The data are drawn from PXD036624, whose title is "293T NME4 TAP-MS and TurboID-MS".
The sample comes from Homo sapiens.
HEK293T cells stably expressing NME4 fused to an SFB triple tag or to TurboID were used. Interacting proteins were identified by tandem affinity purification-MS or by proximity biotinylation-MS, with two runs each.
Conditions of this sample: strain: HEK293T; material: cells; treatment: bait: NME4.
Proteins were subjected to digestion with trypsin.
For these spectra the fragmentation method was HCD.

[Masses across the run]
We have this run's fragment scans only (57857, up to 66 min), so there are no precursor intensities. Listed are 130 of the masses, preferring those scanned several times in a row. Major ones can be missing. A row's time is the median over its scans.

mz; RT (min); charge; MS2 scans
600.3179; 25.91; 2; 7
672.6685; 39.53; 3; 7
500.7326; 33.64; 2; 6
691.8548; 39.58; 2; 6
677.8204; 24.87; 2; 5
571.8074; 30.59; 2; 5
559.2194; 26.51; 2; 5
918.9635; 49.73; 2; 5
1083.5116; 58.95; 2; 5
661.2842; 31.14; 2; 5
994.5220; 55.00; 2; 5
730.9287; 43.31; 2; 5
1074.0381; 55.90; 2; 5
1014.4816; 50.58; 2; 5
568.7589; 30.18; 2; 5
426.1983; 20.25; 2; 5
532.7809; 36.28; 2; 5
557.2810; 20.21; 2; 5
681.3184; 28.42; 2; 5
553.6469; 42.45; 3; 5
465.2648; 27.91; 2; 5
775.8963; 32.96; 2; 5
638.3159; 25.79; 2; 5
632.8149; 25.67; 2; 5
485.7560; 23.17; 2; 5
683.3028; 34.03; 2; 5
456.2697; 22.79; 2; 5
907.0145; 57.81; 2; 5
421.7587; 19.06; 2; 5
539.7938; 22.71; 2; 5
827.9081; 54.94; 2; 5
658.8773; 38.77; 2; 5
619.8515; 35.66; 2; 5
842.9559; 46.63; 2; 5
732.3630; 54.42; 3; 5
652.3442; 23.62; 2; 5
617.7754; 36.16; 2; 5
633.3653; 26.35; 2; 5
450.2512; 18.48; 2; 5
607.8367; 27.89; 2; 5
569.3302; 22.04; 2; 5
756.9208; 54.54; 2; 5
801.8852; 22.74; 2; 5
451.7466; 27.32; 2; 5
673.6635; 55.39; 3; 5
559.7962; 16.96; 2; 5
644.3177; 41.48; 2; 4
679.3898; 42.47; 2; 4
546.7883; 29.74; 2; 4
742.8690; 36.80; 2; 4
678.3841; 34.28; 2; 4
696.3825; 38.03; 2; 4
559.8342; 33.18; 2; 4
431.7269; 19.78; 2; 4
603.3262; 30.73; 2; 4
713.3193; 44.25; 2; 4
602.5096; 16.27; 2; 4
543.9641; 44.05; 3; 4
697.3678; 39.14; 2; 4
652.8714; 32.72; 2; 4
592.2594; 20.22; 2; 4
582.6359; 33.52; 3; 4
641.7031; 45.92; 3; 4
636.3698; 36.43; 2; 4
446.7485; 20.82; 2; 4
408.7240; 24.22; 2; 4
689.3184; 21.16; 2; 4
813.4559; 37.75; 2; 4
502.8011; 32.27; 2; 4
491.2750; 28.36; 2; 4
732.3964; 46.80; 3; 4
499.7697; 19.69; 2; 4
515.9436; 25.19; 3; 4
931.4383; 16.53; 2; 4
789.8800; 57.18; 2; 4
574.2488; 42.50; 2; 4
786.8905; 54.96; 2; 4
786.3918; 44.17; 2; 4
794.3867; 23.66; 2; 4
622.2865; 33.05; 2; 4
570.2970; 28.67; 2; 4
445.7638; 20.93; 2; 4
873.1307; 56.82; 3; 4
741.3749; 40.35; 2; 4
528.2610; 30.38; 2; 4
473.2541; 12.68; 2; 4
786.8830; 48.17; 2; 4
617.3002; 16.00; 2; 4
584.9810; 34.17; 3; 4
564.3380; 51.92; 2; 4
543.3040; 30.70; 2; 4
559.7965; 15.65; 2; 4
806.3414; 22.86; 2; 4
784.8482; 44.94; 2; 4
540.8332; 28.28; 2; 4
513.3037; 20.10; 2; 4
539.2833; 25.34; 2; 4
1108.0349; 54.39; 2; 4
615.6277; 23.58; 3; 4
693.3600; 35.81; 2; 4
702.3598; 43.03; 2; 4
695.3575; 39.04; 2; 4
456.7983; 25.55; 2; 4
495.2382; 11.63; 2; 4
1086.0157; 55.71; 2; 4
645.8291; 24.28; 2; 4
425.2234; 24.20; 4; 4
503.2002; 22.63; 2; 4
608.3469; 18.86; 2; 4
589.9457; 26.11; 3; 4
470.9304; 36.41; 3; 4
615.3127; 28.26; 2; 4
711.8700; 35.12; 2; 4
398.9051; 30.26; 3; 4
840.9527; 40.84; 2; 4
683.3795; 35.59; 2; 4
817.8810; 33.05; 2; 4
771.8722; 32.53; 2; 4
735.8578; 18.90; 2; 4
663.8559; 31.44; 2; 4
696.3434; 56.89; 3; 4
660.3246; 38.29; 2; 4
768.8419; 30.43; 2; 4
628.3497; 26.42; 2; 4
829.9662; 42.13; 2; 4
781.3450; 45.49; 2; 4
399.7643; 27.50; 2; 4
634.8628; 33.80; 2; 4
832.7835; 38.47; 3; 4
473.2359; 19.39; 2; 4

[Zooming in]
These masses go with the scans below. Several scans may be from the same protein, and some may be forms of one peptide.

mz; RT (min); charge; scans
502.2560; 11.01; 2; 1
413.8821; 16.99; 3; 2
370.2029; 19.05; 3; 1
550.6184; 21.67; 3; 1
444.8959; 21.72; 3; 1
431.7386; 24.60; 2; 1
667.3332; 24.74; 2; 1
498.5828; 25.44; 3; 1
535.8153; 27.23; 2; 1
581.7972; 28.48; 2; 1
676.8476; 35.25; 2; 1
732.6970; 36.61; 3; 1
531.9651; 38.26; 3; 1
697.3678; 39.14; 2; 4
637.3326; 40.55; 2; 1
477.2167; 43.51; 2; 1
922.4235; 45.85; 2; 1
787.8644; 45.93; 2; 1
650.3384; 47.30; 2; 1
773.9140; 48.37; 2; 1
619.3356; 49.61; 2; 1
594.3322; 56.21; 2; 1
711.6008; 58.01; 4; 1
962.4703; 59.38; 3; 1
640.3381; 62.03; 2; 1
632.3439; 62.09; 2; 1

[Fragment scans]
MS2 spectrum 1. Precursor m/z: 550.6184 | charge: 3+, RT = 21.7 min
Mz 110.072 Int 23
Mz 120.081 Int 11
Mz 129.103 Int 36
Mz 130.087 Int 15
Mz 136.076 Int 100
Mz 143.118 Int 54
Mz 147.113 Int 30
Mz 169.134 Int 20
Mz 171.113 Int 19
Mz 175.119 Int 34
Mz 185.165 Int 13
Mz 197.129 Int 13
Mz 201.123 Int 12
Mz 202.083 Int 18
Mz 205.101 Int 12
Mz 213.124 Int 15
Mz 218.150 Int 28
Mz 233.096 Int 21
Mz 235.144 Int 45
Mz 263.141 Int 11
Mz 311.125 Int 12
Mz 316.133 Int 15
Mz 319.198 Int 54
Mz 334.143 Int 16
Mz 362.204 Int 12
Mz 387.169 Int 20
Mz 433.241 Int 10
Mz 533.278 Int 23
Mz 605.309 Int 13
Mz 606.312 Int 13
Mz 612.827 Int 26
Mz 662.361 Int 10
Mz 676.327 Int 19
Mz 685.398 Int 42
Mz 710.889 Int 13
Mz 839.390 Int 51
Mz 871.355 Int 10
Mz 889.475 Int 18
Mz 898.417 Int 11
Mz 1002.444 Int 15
Top hit: NDPVGAIHN(+0.98)AESLRR
Confidence: 0.70
Fragment assignments:
110.072 H immonium
175.119 y1
202.083 a2
612.827 y11++
662.361 y12++
710.889 y13++

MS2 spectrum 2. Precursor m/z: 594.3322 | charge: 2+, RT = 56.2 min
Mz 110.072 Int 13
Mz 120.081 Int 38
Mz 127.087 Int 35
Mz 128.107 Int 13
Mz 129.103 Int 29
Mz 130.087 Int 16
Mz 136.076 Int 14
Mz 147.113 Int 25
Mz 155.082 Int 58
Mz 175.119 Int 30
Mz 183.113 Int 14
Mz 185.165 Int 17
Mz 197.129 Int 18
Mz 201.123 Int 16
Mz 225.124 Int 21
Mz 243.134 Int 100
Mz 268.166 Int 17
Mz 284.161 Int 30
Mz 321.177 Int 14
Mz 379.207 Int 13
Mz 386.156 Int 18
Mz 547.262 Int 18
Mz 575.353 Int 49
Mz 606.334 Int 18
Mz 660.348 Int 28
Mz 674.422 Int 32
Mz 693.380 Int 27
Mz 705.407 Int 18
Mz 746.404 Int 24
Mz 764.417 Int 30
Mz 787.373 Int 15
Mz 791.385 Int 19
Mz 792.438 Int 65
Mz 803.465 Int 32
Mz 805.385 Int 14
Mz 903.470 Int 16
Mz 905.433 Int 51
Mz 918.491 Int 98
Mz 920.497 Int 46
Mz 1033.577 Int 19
Top hit: GPLQSVQVFGR
Confidence: 0.99
Fragment assignments:
120.081 F immonium
127.087 a2
155.082 b2
175.119 y1
268.166 b3
379.207 y3
606.334 y5
705.407 y6
792.438 y7
903.470 y8-NH3
920.497 y8
1033.577 y9
Another precursor seems to contribute: FRQDLMNIAGTTLSSK, charge 3, m/z 594.65; its peaks: y1 147.113, y3 321.177, b4 547.262, b5 660.348, y7 693.380, y8 764.417, b6 791.385, b7 905.433

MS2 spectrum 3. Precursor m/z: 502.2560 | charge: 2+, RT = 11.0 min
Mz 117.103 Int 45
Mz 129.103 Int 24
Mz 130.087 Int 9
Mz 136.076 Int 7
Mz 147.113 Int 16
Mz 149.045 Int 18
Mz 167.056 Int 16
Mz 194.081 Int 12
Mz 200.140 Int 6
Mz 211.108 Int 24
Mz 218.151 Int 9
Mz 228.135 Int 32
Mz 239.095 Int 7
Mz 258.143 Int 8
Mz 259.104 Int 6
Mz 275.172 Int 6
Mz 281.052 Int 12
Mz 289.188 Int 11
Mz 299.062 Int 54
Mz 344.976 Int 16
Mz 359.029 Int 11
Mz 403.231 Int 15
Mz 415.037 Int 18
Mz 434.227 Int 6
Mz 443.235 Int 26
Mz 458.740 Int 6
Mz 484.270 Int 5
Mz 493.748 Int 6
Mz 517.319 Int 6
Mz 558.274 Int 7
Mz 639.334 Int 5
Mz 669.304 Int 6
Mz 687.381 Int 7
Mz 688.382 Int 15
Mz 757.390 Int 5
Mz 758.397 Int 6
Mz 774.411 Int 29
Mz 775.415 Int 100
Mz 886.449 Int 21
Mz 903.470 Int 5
Top hit: no reliable match

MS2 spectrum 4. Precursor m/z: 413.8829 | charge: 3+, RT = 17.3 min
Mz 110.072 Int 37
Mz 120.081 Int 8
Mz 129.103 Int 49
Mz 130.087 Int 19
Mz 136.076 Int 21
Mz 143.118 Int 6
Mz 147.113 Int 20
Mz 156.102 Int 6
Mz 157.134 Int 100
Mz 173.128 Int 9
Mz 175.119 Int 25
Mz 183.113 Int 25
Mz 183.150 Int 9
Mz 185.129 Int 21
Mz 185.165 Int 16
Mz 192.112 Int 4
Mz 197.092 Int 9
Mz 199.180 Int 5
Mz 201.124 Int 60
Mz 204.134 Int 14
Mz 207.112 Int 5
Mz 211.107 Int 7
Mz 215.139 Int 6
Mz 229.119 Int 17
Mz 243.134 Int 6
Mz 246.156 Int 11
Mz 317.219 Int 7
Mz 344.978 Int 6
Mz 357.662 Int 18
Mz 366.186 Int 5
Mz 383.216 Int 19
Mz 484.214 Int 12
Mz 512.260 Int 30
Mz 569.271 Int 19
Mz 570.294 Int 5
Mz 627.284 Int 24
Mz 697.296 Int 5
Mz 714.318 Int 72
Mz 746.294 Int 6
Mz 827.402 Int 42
Top hit: AIEVLSDEHAR
Confidence: 0.99
Fragment assignments:
110.072 H immonium
157.134 a2
173.128 int LS-CO
175.119 y1
183.113 int LS-H2O
185.129 b2
192.112 y3++
201.124 int LS
211.107 int EV-H2O
215.139 int IE-CO
229.119 int EV
243.134 int IE
246.156 y2
357.662 y6++
366.186 y3-NH3
383.216 y3
512.260 y4
627.284 y5
697.296 y6-NH3
714.318 y6
827.402 y7

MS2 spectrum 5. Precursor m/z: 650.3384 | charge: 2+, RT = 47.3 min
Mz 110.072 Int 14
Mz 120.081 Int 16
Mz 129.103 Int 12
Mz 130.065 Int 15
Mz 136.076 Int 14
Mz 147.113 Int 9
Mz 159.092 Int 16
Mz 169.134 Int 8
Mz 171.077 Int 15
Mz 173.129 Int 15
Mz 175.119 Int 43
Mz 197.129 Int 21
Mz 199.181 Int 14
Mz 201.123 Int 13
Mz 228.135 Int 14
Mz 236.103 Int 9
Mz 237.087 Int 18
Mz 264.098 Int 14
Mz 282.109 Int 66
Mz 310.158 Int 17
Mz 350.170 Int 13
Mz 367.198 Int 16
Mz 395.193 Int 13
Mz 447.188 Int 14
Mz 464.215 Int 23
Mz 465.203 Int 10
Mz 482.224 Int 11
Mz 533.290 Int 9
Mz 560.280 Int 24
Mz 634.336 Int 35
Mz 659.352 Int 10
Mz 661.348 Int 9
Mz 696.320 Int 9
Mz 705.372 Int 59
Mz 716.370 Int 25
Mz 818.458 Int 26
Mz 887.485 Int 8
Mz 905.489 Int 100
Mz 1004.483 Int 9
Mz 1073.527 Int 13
Top hit: (+26.02)-LGVDLDAQTWR
Confidence: 0.35
Fragment assignments:
159.092 W immonium
169.134 a2
175.119 y1
197.129 b2
661.348 y5
1004.483 y8

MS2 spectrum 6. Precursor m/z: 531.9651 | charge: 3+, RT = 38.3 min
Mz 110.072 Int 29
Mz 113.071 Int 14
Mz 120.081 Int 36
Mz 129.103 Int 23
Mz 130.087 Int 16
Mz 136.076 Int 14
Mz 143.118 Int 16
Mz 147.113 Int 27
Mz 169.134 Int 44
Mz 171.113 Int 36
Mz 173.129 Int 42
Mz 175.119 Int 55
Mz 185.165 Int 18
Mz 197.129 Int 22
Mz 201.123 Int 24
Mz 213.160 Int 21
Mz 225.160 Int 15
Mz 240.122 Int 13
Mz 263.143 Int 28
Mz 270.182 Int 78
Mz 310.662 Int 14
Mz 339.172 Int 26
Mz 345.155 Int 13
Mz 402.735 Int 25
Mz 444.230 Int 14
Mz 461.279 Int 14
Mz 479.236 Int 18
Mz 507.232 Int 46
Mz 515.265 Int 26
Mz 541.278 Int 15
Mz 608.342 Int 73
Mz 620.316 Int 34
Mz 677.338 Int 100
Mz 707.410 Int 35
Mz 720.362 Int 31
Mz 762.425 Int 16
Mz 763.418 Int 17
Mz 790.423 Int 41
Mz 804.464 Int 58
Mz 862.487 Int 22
Top hit: (+26.02)-GGQTHLGLPVFNTVK
Confidence: 0.70
Fragment assignments:
110.072 H immonium
113.071 a2
120.081 F immonium
129.103 y1-H2O
130.087 y1-NH3
143.118 int LG-CO
147.113 y1
169.134 int PV-CO
171.113 int LG
173.129 int TV-CO
197.129 int PV
201.123 int TV
310.662 b6++
339.172 b7++
402.735 y7++
479.236 a5
507.232 b5
608.342 y5
620.316 b6
677.338 b7
707.410 y6
762.425 a8
790.423 b8
804.464 y7

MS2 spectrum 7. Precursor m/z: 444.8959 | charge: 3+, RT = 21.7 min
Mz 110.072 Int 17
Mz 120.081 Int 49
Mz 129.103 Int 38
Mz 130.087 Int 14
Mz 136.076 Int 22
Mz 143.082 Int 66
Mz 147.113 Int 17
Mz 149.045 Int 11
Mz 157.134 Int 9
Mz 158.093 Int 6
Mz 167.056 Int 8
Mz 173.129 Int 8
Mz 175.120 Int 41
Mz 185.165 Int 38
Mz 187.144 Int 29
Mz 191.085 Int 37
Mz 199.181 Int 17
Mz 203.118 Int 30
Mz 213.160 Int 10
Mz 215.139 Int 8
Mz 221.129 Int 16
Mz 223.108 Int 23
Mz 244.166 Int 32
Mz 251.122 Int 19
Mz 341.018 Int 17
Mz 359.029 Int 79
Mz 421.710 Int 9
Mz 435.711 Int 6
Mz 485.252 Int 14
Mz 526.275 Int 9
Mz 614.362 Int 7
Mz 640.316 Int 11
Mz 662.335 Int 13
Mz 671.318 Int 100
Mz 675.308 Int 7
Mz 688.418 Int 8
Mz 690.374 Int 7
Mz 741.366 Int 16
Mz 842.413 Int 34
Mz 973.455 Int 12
Top hit: IVFMTTNHVDR
Confidence: 0.99
Fragment assignments:
110.072 H immonium
120.081 F immonium
158.093 y1-NH3
175.120 y1
185.165 a2
213.160 b2
421.710 y7++
526.275 y4
640.316 y5
741.366 y6
842.413 y7
973.455 y8

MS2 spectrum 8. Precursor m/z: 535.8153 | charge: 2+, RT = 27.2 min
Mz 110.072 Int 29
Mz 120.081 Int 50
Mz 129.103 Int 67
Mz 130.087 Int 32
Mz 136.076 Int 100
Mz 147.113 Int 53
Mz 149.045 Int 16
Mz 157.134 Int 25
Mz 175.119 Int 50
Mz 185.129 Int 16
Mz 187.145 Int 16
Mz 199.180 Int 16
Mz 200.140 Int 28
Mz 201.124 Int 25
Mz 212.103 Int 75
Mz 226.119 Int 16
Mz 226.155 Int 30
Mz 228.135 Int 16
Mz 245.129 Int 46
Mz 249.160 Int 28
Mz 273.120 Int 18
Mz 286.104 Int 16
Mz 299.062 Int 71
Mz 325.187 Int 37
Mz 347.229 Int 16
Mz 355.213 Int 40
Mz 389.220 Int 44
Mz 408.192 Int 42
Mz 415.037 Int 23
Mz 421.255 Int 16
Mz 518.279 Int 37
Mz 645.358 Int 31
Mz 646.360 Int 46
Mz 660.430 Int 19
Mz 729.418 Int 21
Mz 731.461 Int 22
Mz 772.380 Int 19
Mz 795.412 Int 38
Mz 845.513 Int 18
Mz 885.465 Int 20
Top hit: AGPNASIISLK
Confidence: 0.90
Fragment assignments:
129.103 y1-H2O
130.087 y1-NH3
147.113 y1
226.119 b3
347.229 y3
660.430 y6
731.461 y7
845.513 y8

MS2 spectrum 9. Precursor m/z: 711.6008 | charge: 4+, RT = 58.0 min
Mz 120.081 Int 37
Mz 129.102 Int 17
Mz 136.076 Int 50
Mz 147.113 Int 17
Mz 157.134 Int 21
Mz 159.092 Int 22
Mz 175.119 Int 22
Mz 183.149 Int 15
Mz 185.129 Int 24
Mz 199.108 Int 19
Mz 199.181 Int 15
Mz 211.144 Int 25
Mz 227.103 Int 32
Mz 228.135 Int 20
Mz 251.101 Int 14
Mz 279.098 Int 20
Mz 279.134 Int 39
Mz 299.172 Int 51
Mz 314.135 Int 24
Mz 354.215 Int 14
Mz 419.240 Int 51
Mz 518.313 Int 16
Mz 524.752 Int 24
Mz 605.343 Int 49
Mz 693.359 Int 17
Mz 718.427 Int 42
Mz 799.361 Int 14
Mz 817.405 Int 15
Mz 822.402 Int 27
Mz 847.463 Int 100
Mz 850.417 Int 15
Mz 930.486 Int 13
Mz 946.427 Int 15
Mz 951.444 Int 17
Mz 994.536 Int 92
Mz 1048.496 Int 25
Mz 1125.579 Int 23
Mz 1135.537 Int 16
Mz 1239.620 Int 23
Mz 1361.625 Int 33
Top hit: DSENKGPAFVNPLIPESPEEEELFR
Confidence: 0.90
Fragment assignments:
120.081 F immonium
175.119 y1
314.135 int PES
354.215 int KGPA
524.752 y8++
693.359 y5
799.361 b8
822.402 y6
946.427 b9
951.444 y7
1048.496 y8
1135.537 y9
1361.625 y11

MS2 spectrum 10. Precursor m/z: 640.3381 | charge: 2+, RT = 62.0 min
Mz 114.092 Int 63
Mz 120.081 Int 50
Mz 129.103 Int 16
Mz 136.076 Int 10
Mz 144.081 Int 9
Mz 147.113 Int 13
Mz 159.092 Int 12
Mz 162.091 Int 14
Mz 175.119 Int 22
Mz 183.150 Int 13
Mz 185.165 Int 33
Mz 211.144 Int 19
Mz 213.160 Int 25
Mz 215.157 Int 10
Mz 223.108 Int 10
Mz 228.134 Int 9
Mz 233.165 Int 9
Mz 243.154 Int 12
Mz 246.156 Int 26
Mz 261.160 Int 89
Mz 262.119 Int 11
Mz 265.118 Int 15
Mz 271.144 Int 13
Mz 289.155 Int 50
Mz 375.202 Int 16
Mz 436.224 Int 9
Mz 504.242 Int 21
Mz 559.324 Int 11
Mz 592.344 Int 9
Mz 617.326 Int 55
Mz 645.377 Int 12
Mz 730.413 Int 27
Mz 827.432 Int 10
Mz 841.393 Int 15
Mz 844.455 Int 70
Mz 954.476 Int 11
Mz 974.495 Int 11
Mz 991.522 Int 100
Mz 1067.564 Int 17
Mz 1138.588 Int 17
Top hit: (+42.01)-VFFNILEEAR
Confidence: 0.80
Fragment assignments:
114.092 a1
120.081 F immonium
175.119 y1
228.134 int NI
246.156 y2
261.160 a2
262.119 int FN
271.144 b2-H2O
289.155 b2
375.202 y3
436.224 b3
504.242 y4
617.326 y5
730.413 y6
827.432 y7-NH3
844.455 y7
974.495 y8-NH3
991.522 y8
1138.588 y9

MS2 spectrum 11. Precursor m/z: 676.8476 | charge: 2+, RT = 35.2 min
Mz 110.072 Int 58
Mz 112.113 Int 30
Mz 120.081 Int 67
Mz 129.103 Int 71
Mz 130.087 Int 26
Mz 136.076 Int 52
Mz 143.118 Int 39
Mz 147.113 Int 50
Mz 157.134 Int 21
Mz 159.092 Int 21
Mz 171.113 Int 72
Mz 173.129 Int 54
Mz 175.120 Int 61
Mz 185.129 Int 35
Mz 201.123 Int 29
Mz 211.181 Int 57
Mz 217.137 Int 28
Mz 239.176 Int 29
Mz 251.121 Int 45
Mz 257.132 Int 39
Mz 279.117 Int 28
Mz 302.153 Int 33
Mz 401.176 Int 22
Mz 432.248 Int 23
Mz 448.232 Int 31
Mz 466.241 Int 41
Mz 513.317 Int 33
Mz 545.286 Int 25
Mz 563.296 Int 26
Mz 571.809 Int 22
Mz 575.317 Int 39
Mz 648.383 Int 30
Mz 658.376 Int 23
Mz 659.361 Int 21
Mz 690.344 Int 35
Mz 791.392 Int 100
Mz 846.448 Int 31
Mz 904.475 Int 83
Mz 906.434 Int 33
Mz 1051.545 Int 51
Top hit: VAMFLTDSNNIK
Confidence: 0.99
Fragment assignments:
120.081 F immonium
129.103 y1-H2O
130.087 y1-NH3
143.118 a2
147.113 y1
171.113 b2
302.153 b3
575.317 y5
690.344 y6
791.392 y7
904.475 y8
1051.545 y9

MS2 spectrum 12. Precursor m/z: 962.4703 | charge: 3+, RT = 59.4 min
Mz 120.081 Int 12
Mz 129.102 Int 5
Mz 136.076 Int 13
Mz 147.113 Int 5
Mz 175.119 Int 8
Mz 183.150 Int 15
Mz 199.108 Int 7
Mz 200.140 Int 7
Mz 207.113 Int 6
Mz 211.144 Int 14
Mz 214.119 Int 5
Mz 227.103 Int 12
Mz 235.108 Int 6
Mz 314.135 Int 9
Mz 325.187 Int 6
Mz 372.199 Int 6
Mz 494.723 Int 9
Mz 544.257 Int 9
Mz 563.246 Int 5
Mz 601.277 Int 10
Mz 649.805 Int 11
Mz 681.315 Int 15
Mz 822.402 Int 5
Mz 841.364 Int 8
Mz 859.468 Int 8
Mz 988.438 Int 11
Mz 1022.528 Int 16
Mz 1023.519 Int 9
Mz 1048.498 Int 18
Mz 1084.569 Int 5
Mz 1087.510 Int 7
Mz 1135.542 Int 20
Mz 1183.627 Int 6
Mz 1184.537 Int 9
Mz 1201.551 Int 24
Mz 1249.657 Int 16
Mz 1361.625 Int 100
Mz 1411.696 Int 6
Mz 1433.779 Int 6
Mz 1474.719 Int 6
Top hit: unassigned

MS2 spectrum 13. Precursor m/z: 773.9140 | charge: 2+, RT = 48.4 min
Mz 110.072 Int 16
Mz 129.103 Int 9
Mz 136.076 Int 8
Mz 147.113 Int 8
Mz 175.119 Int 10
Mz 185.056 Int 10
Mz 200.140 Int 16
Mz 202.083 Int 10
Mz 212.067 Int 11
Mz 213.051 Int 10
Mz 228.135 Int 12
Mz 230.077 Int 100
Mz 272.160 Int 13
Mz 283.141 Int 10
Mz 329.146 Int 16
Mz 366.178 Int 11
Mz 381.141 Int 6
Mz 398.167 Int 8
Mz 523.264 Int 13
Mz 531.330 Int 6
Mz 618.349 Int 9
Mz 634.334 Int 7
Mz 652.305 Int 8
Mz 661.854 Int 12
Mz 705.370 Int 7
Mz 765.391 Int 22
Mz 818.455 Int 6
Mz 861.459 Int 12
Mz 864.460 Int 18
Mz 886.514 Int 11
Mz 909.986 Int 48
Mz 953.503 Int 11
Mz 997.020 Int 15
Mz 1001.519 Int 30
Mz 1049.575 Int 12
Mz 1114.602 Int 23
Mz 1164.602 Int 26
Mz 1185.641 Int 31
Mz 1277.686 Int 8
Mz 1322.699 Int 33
Top hit: NLIESMQIN(+0.98)GSVLK
Confidence: 0.40
Fragment assignments:
129.103 y1-H2O
147.113 y1
200.140 a2
228.135 b2
618.349 y6
765.391 precursor-NH3++

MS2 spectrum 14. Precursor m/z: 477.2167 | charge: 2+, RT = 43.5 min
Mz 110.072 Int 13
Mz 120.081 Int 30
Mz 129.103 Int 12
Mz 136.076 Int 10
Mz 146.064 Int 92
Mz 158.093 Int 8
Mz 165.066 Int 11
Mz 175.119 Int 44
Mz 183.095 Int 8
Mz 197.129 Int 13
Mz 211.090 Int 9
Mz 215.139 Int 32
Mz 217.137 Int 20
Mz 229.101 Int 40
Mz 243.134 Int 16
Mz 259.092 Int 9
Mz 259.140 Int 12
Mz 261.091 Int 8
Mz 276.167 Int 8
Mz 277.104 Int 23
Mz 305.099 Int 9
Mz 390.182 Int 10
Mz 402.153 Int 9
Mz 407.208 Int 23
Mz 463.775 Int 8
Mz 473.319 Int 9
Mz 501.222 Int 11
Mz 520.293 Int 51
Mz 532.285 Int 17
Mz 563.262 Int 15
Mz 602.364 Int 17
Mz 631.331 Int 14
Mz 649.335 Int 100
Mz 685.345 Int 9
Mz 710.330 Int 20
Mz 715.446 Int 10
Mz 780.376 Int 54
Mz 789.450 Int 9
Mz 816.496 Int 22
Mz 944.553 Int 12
Top hit: (+26.02)-M(+15.99)MEIMTR
Confidence: 0.85
Fragment assignments:
146.064 a1
158.093 y1-NH3
175.119 y1
215.139 int EI-CO
243.134 int EI
259.140 y2-NH3
261.091 int ME
276.167 y2
277.104 a2
305.099 b2
390.182 y3-NH3
407.208 y3
520.293 y4
631.331 y5-H2O
649.335 y5
780.376 y6

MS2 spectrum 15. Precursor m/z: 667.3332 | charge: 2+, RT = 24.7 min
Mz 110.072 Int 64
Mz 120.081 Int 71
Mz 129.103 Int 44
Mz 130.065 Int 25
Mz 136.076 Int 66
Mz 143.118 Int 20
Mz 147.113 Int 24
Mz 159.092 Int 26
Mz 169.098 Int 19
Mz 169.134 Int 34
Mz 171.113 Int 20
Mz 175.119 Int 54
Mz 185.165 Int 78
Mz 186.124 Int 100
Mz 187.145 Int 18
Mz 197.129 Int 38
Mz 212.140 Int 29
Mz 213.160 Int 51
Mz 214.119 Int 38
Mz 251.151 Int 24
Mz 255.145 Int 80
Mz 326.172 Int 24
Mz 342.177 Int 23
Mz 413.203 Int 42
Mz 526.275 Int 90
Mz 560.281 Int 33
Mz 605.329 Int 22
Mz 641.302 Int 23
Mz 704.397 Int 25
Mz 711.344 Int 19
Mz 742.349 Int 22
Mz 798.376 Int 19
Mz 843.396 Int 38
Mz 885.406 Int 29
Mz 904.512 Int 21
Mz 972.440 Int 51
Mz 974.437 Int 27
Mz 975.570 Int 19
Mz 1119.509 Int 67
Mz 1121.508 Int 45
Against scan 7, the neutral mass is about 0.99 Da heavier. Shared peaks include that scan's b2, y1 and y4. Shifted by that mass: scan 7's y5 to 641.302, y6 to 742.349, y7 to 843.396, y8 to 974.437.
Top hit: IVFMTTN(+0.98)HVDR
Confidence: 0.99
Fragment assignments:
110.072 H immonium
120.081 F immonium
175.119 y1
185.165 a2
213.160 b2
526.275 y4
641.302 y5
742.349 y6
843.396 y7
974.437 y8
1121.508 y9

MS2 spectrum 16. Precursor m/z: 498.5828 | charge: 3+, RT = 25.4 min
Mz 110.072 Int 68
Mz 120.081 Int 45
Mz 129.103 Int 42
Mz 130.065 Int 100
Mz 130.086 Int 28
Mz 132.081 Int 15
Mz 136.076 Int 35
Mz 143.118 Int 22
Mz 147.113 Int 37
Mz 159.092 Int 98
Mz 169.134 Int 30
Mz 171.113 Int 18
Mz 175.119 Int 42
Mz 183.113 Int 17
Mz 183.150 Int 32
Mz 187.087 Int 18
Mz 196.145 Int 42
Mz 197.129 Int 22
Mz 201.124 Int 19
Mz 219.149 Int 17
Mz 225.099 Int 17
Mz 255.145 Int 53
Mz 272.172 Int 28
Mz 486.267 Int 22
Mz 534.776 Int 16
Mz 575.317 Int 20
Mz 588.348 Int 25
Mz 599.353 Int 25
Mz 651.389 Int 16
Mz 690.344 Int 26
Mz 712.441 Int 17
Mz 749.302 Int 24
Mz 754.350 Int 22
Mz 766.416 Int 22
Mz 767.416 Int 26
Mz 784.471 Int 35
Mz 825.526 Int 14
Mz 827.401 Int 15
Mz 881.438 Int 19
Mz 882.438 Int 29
Top hit: NDPVGAIHN(+0.98)AESLR
Confidence: 0.90
Fragment assignments:
110.072 H immonium
175.119 y1
486.267 y4-H2O
534.776 y10++
575.317 y5
690.344 y6
827.401 y7

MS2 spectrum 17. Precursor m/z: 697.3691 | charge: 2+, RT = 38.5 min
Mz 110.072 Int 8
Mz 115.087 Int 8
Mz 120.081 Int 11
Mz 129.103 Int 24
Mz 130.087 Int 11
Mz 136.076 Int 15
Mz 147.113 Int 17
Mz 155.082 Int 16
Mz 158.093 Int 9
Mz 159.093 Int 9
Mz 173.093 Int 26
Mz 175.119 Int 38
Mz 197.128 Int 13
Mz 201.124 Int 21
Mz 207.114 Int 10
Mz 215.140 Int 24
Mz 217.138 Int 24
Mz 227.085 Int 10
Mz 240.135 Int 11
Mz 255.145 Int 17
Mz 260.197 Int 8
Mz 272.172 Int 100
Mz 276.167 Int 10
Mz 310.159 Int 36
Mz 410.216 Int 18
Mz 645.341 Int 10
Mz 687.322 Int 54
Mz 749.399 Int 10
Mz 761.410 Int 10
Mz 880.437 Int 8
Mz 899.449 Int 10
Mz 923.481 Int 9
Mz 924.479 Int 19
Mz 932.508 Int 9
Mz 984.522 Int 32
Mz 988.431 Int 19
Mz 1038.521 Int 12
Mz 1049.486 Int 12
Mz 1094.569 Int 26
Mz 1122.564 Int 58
Top hit: VN(-17.03)GRPLEMIEPR
Confidence: 0.35
Fragment assignments:
158.093 y1-NH3
175.119 y1
255.145 y2-NH3
272.172 y2
410.216 b4
645.341 y5
749.399 b7
880.437 b8
984.522 y8
1094.569 a10
1122.564 b10

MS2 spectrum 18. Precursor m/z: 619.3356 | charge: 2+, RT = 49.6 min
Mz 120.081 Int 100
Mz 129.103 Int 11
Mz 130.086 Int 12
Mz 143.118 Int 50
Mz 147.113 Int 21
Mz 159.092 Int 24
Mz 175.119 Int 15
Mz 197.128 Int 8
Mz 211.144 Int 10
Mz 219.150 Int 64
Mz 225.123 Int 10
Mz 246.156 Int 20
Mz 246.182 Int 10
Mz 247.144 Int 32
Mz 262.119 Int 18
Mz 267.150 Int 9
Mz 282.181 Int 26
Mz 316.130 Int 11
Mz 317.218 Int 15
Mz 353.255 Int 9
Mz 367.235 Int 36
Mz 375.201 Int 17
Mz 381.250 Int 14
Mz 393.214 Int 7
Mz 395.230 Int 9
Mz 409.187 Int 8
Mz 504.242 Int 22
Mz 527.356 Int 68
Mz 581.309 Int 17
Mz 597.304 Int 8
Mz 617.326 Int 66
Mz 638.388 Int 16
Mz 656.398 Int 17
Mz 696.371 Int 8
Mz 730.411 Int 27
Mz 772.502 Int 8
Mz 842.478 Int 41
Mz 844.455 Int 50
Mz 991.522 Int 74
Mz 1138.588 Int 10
Top hit: VFFNILEEAR
Confidence: 0.99
Fragment assignments:
120.081 F immonium
175.119 y1
219.150 a2
246.156 y2
247.144 b2
262.119 int FN
375.201 y3
409.187 int FFN
504.242 y4
617.326 y5
730.411 y6
844.455 y7
991.522 y8
1138.588 y9

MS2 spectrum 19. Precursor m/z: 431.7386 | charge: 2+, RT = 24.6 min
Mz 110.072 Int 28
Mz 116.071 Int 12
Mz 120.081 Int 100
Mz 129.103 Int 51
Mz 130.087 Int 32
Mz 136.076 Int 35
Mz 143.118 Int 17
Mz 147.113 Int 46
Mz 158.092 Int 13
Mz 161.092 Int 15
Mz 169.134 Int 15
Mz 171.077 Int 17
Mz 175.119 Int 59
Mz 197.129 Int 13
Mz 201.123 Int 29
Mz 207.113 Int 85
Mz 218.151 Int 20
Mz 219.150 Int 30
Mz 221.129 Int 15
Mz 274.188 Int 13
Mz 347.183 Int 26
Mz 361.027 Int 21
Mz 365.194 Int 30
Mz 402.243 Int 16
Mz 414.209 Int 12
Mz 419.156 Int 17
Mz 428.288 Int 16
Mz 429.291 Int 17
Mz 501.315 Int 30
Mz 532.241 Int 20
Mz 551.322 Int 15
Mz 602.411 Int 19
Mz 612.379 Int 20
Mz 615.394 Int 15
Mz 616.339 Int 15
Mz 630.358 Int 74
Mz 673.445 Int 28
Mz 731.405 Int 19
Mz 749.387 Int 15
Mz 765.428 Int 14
Top hit: (+26.02)-LGDYGLAK
Confidence: 0.70
Fragment assignments:
129.103 y1-H2O
130.087 y1-NH3
136.076 Y immonium
147.113 y1
169.134 a2
197.129 b2
201.123 y2-NH3
218.151 y2
532.241 b5
551.322 y5

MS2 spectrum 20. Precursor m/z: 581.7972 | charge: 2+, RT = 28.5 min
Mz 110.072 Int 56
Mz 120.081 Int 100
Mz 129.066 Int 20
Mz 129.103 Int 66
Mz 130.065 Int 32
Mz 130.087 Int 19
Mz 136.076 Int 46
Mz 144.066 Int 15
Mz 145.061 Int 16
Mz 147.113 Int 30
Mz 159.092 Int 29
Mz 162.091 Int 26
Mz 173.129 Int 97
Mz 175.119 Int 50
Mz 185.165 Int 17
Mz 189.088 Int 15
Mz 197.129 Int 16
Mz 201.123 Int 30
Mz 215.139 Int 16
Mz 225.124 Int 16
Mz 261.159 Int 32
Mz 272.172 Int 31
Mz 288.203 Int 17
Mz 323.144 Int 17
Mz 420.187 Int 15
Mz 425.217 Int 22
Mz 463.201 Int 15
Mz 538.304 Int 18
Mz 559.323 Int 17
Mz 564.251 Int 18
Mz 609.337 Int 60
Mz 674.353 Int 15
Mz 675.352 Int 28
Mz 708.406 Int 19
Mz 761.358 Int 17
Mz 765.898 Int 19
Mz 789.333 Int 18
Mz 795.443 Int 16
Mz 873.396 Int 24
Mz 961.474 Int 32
Top hit: no peptide assigned

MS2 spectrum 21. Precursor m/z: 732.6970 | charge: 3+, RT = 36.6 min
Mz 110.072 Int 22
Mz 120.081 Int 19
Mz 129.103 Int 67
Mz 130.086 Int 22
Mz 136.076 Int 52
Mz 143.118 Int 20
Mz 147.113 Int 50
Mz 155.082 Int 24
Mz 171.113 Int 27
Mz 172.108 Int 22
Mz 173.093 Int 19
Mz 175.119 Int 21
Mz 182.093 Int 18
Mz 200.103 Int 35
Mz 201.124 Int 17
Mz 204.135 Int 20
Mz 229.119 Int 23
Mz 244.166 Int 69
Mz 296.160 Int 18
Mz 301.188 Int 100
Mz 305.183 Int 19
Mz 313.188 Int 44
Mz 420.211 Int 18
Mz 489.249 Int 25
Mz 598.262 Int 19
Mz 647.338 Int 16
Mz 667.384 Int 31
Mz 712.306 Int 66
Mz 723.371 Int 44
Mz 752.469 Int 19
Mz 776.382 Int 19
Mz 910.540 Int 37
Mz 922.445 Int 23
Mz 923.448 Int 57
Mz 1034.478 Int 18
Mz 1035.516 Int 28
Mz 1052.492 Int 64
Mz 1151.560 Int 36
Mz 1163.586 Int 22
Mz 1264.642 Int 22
Top hit: LGLDSEEDYYTPQKVDVPK
Confidence: 0.60
Fragment assignments:
129.103 y1-H2O
130.086 y1-NH3
136.076 Y immonium
143.118 a2
147.113 y1
171.113 b2
244.166 y2
910.540 y8

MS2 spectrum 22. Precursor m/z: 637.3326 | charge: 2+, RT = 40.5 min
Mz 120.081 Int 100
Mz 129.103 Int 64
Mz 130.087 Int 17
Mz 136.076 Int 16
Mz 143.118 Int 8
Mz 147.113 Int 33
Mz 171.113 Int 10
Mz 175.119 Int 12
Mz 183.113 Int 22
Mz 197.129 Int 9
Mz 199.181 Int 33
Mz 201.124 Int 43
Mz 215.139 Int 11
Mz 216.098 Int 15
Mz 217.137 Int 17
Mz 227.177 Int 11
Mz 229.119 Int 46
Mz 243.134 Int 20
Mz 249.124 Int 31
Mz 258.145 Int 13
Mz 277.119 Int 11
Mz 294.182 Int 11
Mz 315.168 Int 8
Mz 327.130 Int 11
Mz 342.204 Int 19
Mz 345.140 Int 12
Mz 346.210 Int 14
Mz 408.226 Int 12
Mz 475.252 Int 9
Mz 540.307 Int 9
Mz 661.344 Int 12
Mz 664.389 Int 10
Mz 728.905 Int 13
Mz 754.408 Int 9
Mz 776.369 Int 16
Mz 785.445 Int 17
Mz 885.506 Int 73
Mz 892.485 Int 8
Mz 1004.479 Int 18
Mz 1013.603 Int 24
Top hit: LGVDLDAQTWR
Confidence: 0.90
Fragment assignments:
143.118 a2
171.113 b2
175.119 y1
661.344 y5
776.369 y6
1004.479 y8

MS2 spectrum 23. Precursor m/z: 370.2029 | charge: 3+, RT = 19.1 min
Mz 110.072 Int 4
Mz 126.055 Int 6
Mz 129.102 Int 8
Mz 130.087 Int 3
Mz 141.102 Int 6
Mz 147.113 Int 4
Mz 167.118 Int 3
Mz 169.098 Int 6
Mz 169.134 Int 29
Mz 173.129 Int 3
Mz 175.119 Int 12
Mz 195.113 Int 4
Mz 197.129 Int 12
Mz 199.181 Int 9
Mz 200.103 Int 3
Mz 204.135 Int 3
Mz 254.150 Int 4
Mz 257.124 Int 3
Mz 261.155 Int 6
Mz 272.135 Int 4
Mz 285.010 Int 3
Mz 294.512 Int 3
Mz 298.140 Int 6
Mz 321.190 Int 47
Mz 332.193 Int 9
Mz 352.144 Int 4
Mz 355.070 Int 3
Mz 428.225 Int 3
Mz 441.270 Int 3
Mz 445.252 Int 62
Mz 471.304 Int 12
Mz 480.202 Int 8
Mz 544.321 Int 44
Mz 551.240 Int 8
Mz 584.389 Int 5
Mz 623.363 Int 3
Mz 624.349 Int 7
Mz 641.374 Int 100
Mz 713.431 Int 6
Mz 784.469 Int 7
Top hit: (+26.02)-MGHAGAIIAGGK
Confidence: 0.40
Fragment assignments:
110.072 H immonium
129.102 y1-H2O
130.087 y1-NH3
147.113 y1
204.135 y2
261.155 y3
332.193 y4
352.144 b3
480.202 b5
551.240 b6

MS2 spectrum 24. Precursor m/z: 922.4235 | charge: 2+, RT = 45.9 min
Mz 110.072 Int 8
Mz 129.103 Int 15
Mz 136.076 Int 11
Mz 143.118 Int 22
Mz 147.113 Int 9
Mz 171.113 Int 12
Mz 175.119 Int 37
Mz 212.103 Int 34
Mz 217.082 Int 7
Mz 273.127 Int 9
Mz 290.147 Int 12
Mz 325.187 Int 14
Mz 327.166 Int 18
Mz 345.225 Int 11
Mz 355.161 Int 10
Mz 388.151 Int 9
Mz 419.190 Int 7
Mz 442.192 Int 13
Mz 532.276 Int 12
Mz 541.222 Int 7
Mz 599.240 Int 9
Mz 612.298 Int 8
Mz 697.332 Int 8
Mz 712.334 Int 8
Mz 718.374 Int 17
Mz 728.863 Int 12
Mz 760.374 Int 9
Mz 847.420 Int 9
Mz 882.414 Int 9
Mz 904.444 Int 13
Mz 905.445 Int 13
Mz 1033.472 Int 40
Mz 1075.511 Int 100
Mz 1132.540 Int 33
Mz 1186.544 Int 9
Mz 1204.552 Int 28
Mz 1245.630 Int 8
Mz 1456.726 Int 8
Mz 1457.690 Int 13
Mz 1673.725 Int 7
Top hit: AVDTD(-18.01)GVEPMESVLEDR
Confidence: 0.35
Also possible: AVD(-18.01)TDGVEPMESVLEDR (confidence 0.35); AVDT(-18.01)DGVEPMESVLEDR (confidence 0.20)
Positional isomers that this scan does not fully resolve.
Fragment assignments (top candidate):
143.118 a2
171.113 b2
175.119 y1
217.082 int DT
290.147 y2
355.161 int TD(-18.01)GV
419.190 y3
532.276 y4
541.222 b6
718.374 y6
847.420 y7
1075.511 y9
1186.544 y10-H2O
1204.552 y10
1673.725 y15

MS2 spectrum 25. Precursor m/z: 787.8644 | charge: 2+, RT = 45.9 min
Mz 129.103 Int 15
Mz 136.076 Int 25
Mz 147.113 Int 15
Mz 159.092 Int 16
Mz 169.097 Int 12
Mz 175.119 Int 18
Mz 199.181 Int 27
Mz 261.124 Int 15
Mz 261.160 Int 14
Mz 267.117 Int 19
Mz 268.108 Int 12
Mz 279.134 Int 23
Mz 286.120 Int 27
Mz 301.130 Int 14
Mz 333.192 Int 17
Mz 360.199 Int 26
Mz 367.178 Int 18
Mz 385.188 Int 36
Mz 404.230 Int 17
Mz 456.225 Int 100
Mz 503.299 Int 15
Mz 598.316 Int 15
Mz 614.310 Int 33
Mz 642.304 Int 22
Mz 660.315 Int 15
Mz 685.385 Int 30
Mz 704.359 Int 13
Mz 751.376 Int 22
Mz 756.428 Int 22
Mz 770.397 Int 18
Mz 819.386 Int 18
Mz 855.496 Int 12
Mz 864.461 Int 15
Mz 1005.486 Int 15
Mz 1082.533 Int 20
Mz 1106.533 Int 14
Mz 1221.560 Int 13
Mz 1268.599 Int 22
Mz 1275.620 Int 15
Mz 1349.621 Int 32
Top hit: (+42.01)-TYGESMLYLDGQR
Confidence: 0.85
Fragment assignments:
136.076 Y immonium
175.119 y1
279.134 a2
360.199 y3
751.376 y6
864.461 y7
1082.533 y9
1268.599 y11

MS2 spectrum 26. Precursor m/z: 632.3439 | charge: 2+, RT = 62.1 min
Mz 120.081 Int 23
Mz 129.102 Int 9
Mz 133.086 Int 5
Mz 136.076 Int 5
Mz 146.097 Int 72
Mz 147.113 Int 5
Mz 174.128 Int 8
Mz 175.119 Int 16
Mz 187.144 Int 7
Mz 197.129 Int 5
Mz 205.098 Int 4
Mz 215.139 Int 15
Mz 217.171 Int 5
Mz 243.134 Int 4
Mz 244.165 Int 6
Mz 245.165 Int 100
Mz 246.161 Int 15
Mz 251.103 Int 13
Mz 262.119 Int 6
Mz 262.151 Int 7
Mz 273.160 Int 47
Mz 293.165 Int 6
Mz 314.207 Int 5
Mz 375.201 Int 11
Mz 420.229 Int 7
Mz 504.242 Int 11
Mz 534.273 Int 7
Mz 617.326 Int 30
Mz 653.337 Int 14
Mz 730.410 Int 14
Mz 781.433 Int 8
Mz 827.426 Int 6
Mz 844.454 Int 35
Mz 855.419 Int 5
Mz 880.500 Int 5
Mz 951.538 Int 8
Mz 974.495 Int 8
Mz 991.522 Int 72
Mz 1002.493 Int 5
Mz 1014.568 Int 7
Relative to scan 18, the neutral mass is about 26.02 Da heavier. Recurring here: that scan's y1, y3, y4, y5, y6, y7 and y8. Moved by the same mass: scan 18's b2 to 273.160.
Top hit: (+26.02)-VFFNILEEAR
Confidence: 0.80
Fragment assignments:
120.081 F immonium
175.119 y1
215.139 int LE-CO
243.134 int LE
245.165 a2
262.119 int FN
273.160 b2
375.201 y3
420.229 b3
504.242 y4
534.273 b4
617.326 y5
730.410 y6
827.426 y7-NH3
844.454 y7
974.495 y8-NH3
991.522 y8

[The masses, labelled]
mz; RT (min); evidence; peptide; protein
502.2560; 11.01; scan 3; no label; -
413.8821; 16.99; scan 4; AIEVLSDEHAR; XAB2
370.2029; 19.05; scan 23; (+26.02)-MGHAGAIIAGGK (only a guess); SUCLG1, if the peptide is right
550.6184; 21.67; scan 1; NDPVGAIHN(+0.98)AESLRR (uncertain); BCS1L, if the peptide is right
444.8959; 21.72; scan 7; IVFMTTNHVDR; BCS1L
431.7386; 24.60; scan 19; (+26.02)-LGDYGLAK (uncertain); NEK9, if the peptide is right
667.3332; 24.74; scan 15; IVFMTTN(+0.98)HVDR; BCS1L
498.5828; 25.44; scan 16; NDPVGAIHN(+0.98)AESLR; BCS1L
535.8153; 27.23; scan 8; AGPNASIISLK; NAT10
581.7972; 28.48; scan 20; no label; -
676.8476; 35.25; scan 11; VAMFLTDSNNIK; KARS1
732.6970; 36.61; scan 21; LGLDSEEDYYTPQKVDVPK (uncertain); NEK9, if the peptide is right
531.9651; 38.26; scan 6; (+26.02)-GGQTHLGLPVFNTVK (uncertain); SUCLG1, if the peptide is right
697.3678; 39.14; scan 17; VN(-17.03)GRPLEMIEPR (only a guess); RPS16, if the peptide is right
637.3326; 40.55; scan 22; LGVDLDAQTWR; GART
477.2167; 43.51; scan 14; (+26.02)-M(+15.99)MEIMTR; RPS3A
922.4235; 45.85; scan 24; AVDTD(-18.01)GVEPMESVLEDR (site uncertain); GATC
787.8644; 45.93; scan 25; (+42.01)-TYGESMLYLDGQR; ACOT9
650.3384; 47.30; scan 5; (+26.02)-LGVDLDAQTWR (only a guess); GART, if the peptide is right
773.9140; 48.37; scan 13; NLIESMQIN(+0.98)GSVLK (only a guess); GART, if the peptide is right
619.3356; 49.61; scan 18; VFFNILEEAR; BCS1L
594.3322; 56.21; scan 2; GPLQSVQVFGR; RPS16
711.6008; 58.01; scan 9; DSENKGPAFVNPLIPESPEEEELFR; ACOT9
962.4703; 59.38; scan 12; no label; -
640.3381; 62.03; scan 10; (+42.01)-VFFNILEEAR (uncertain); BCS1L, if the peptide is right
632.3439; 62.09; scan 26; (+26.02)-VFFNILEEAR (uncertain); BCS1L, if the peptide is right

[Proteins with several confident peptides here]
- Scans 7, 15, 16 and 18: 3 peptides of Mitochondrial chaperone BCS1 (BCS1L, Q9Y276). These scans cover residues 146-155, 326-336 and 405-418 of its 419 residues. Scans 1, 10 and 26 may belong here too.
- Scans 9 and 25: 2 peptides of Acyl-coenzyme A thioesterase 9, mitochondrial (ACOT9, Q9Y305). These scans cover residues 207-231 and 408-420 of its 439 residues.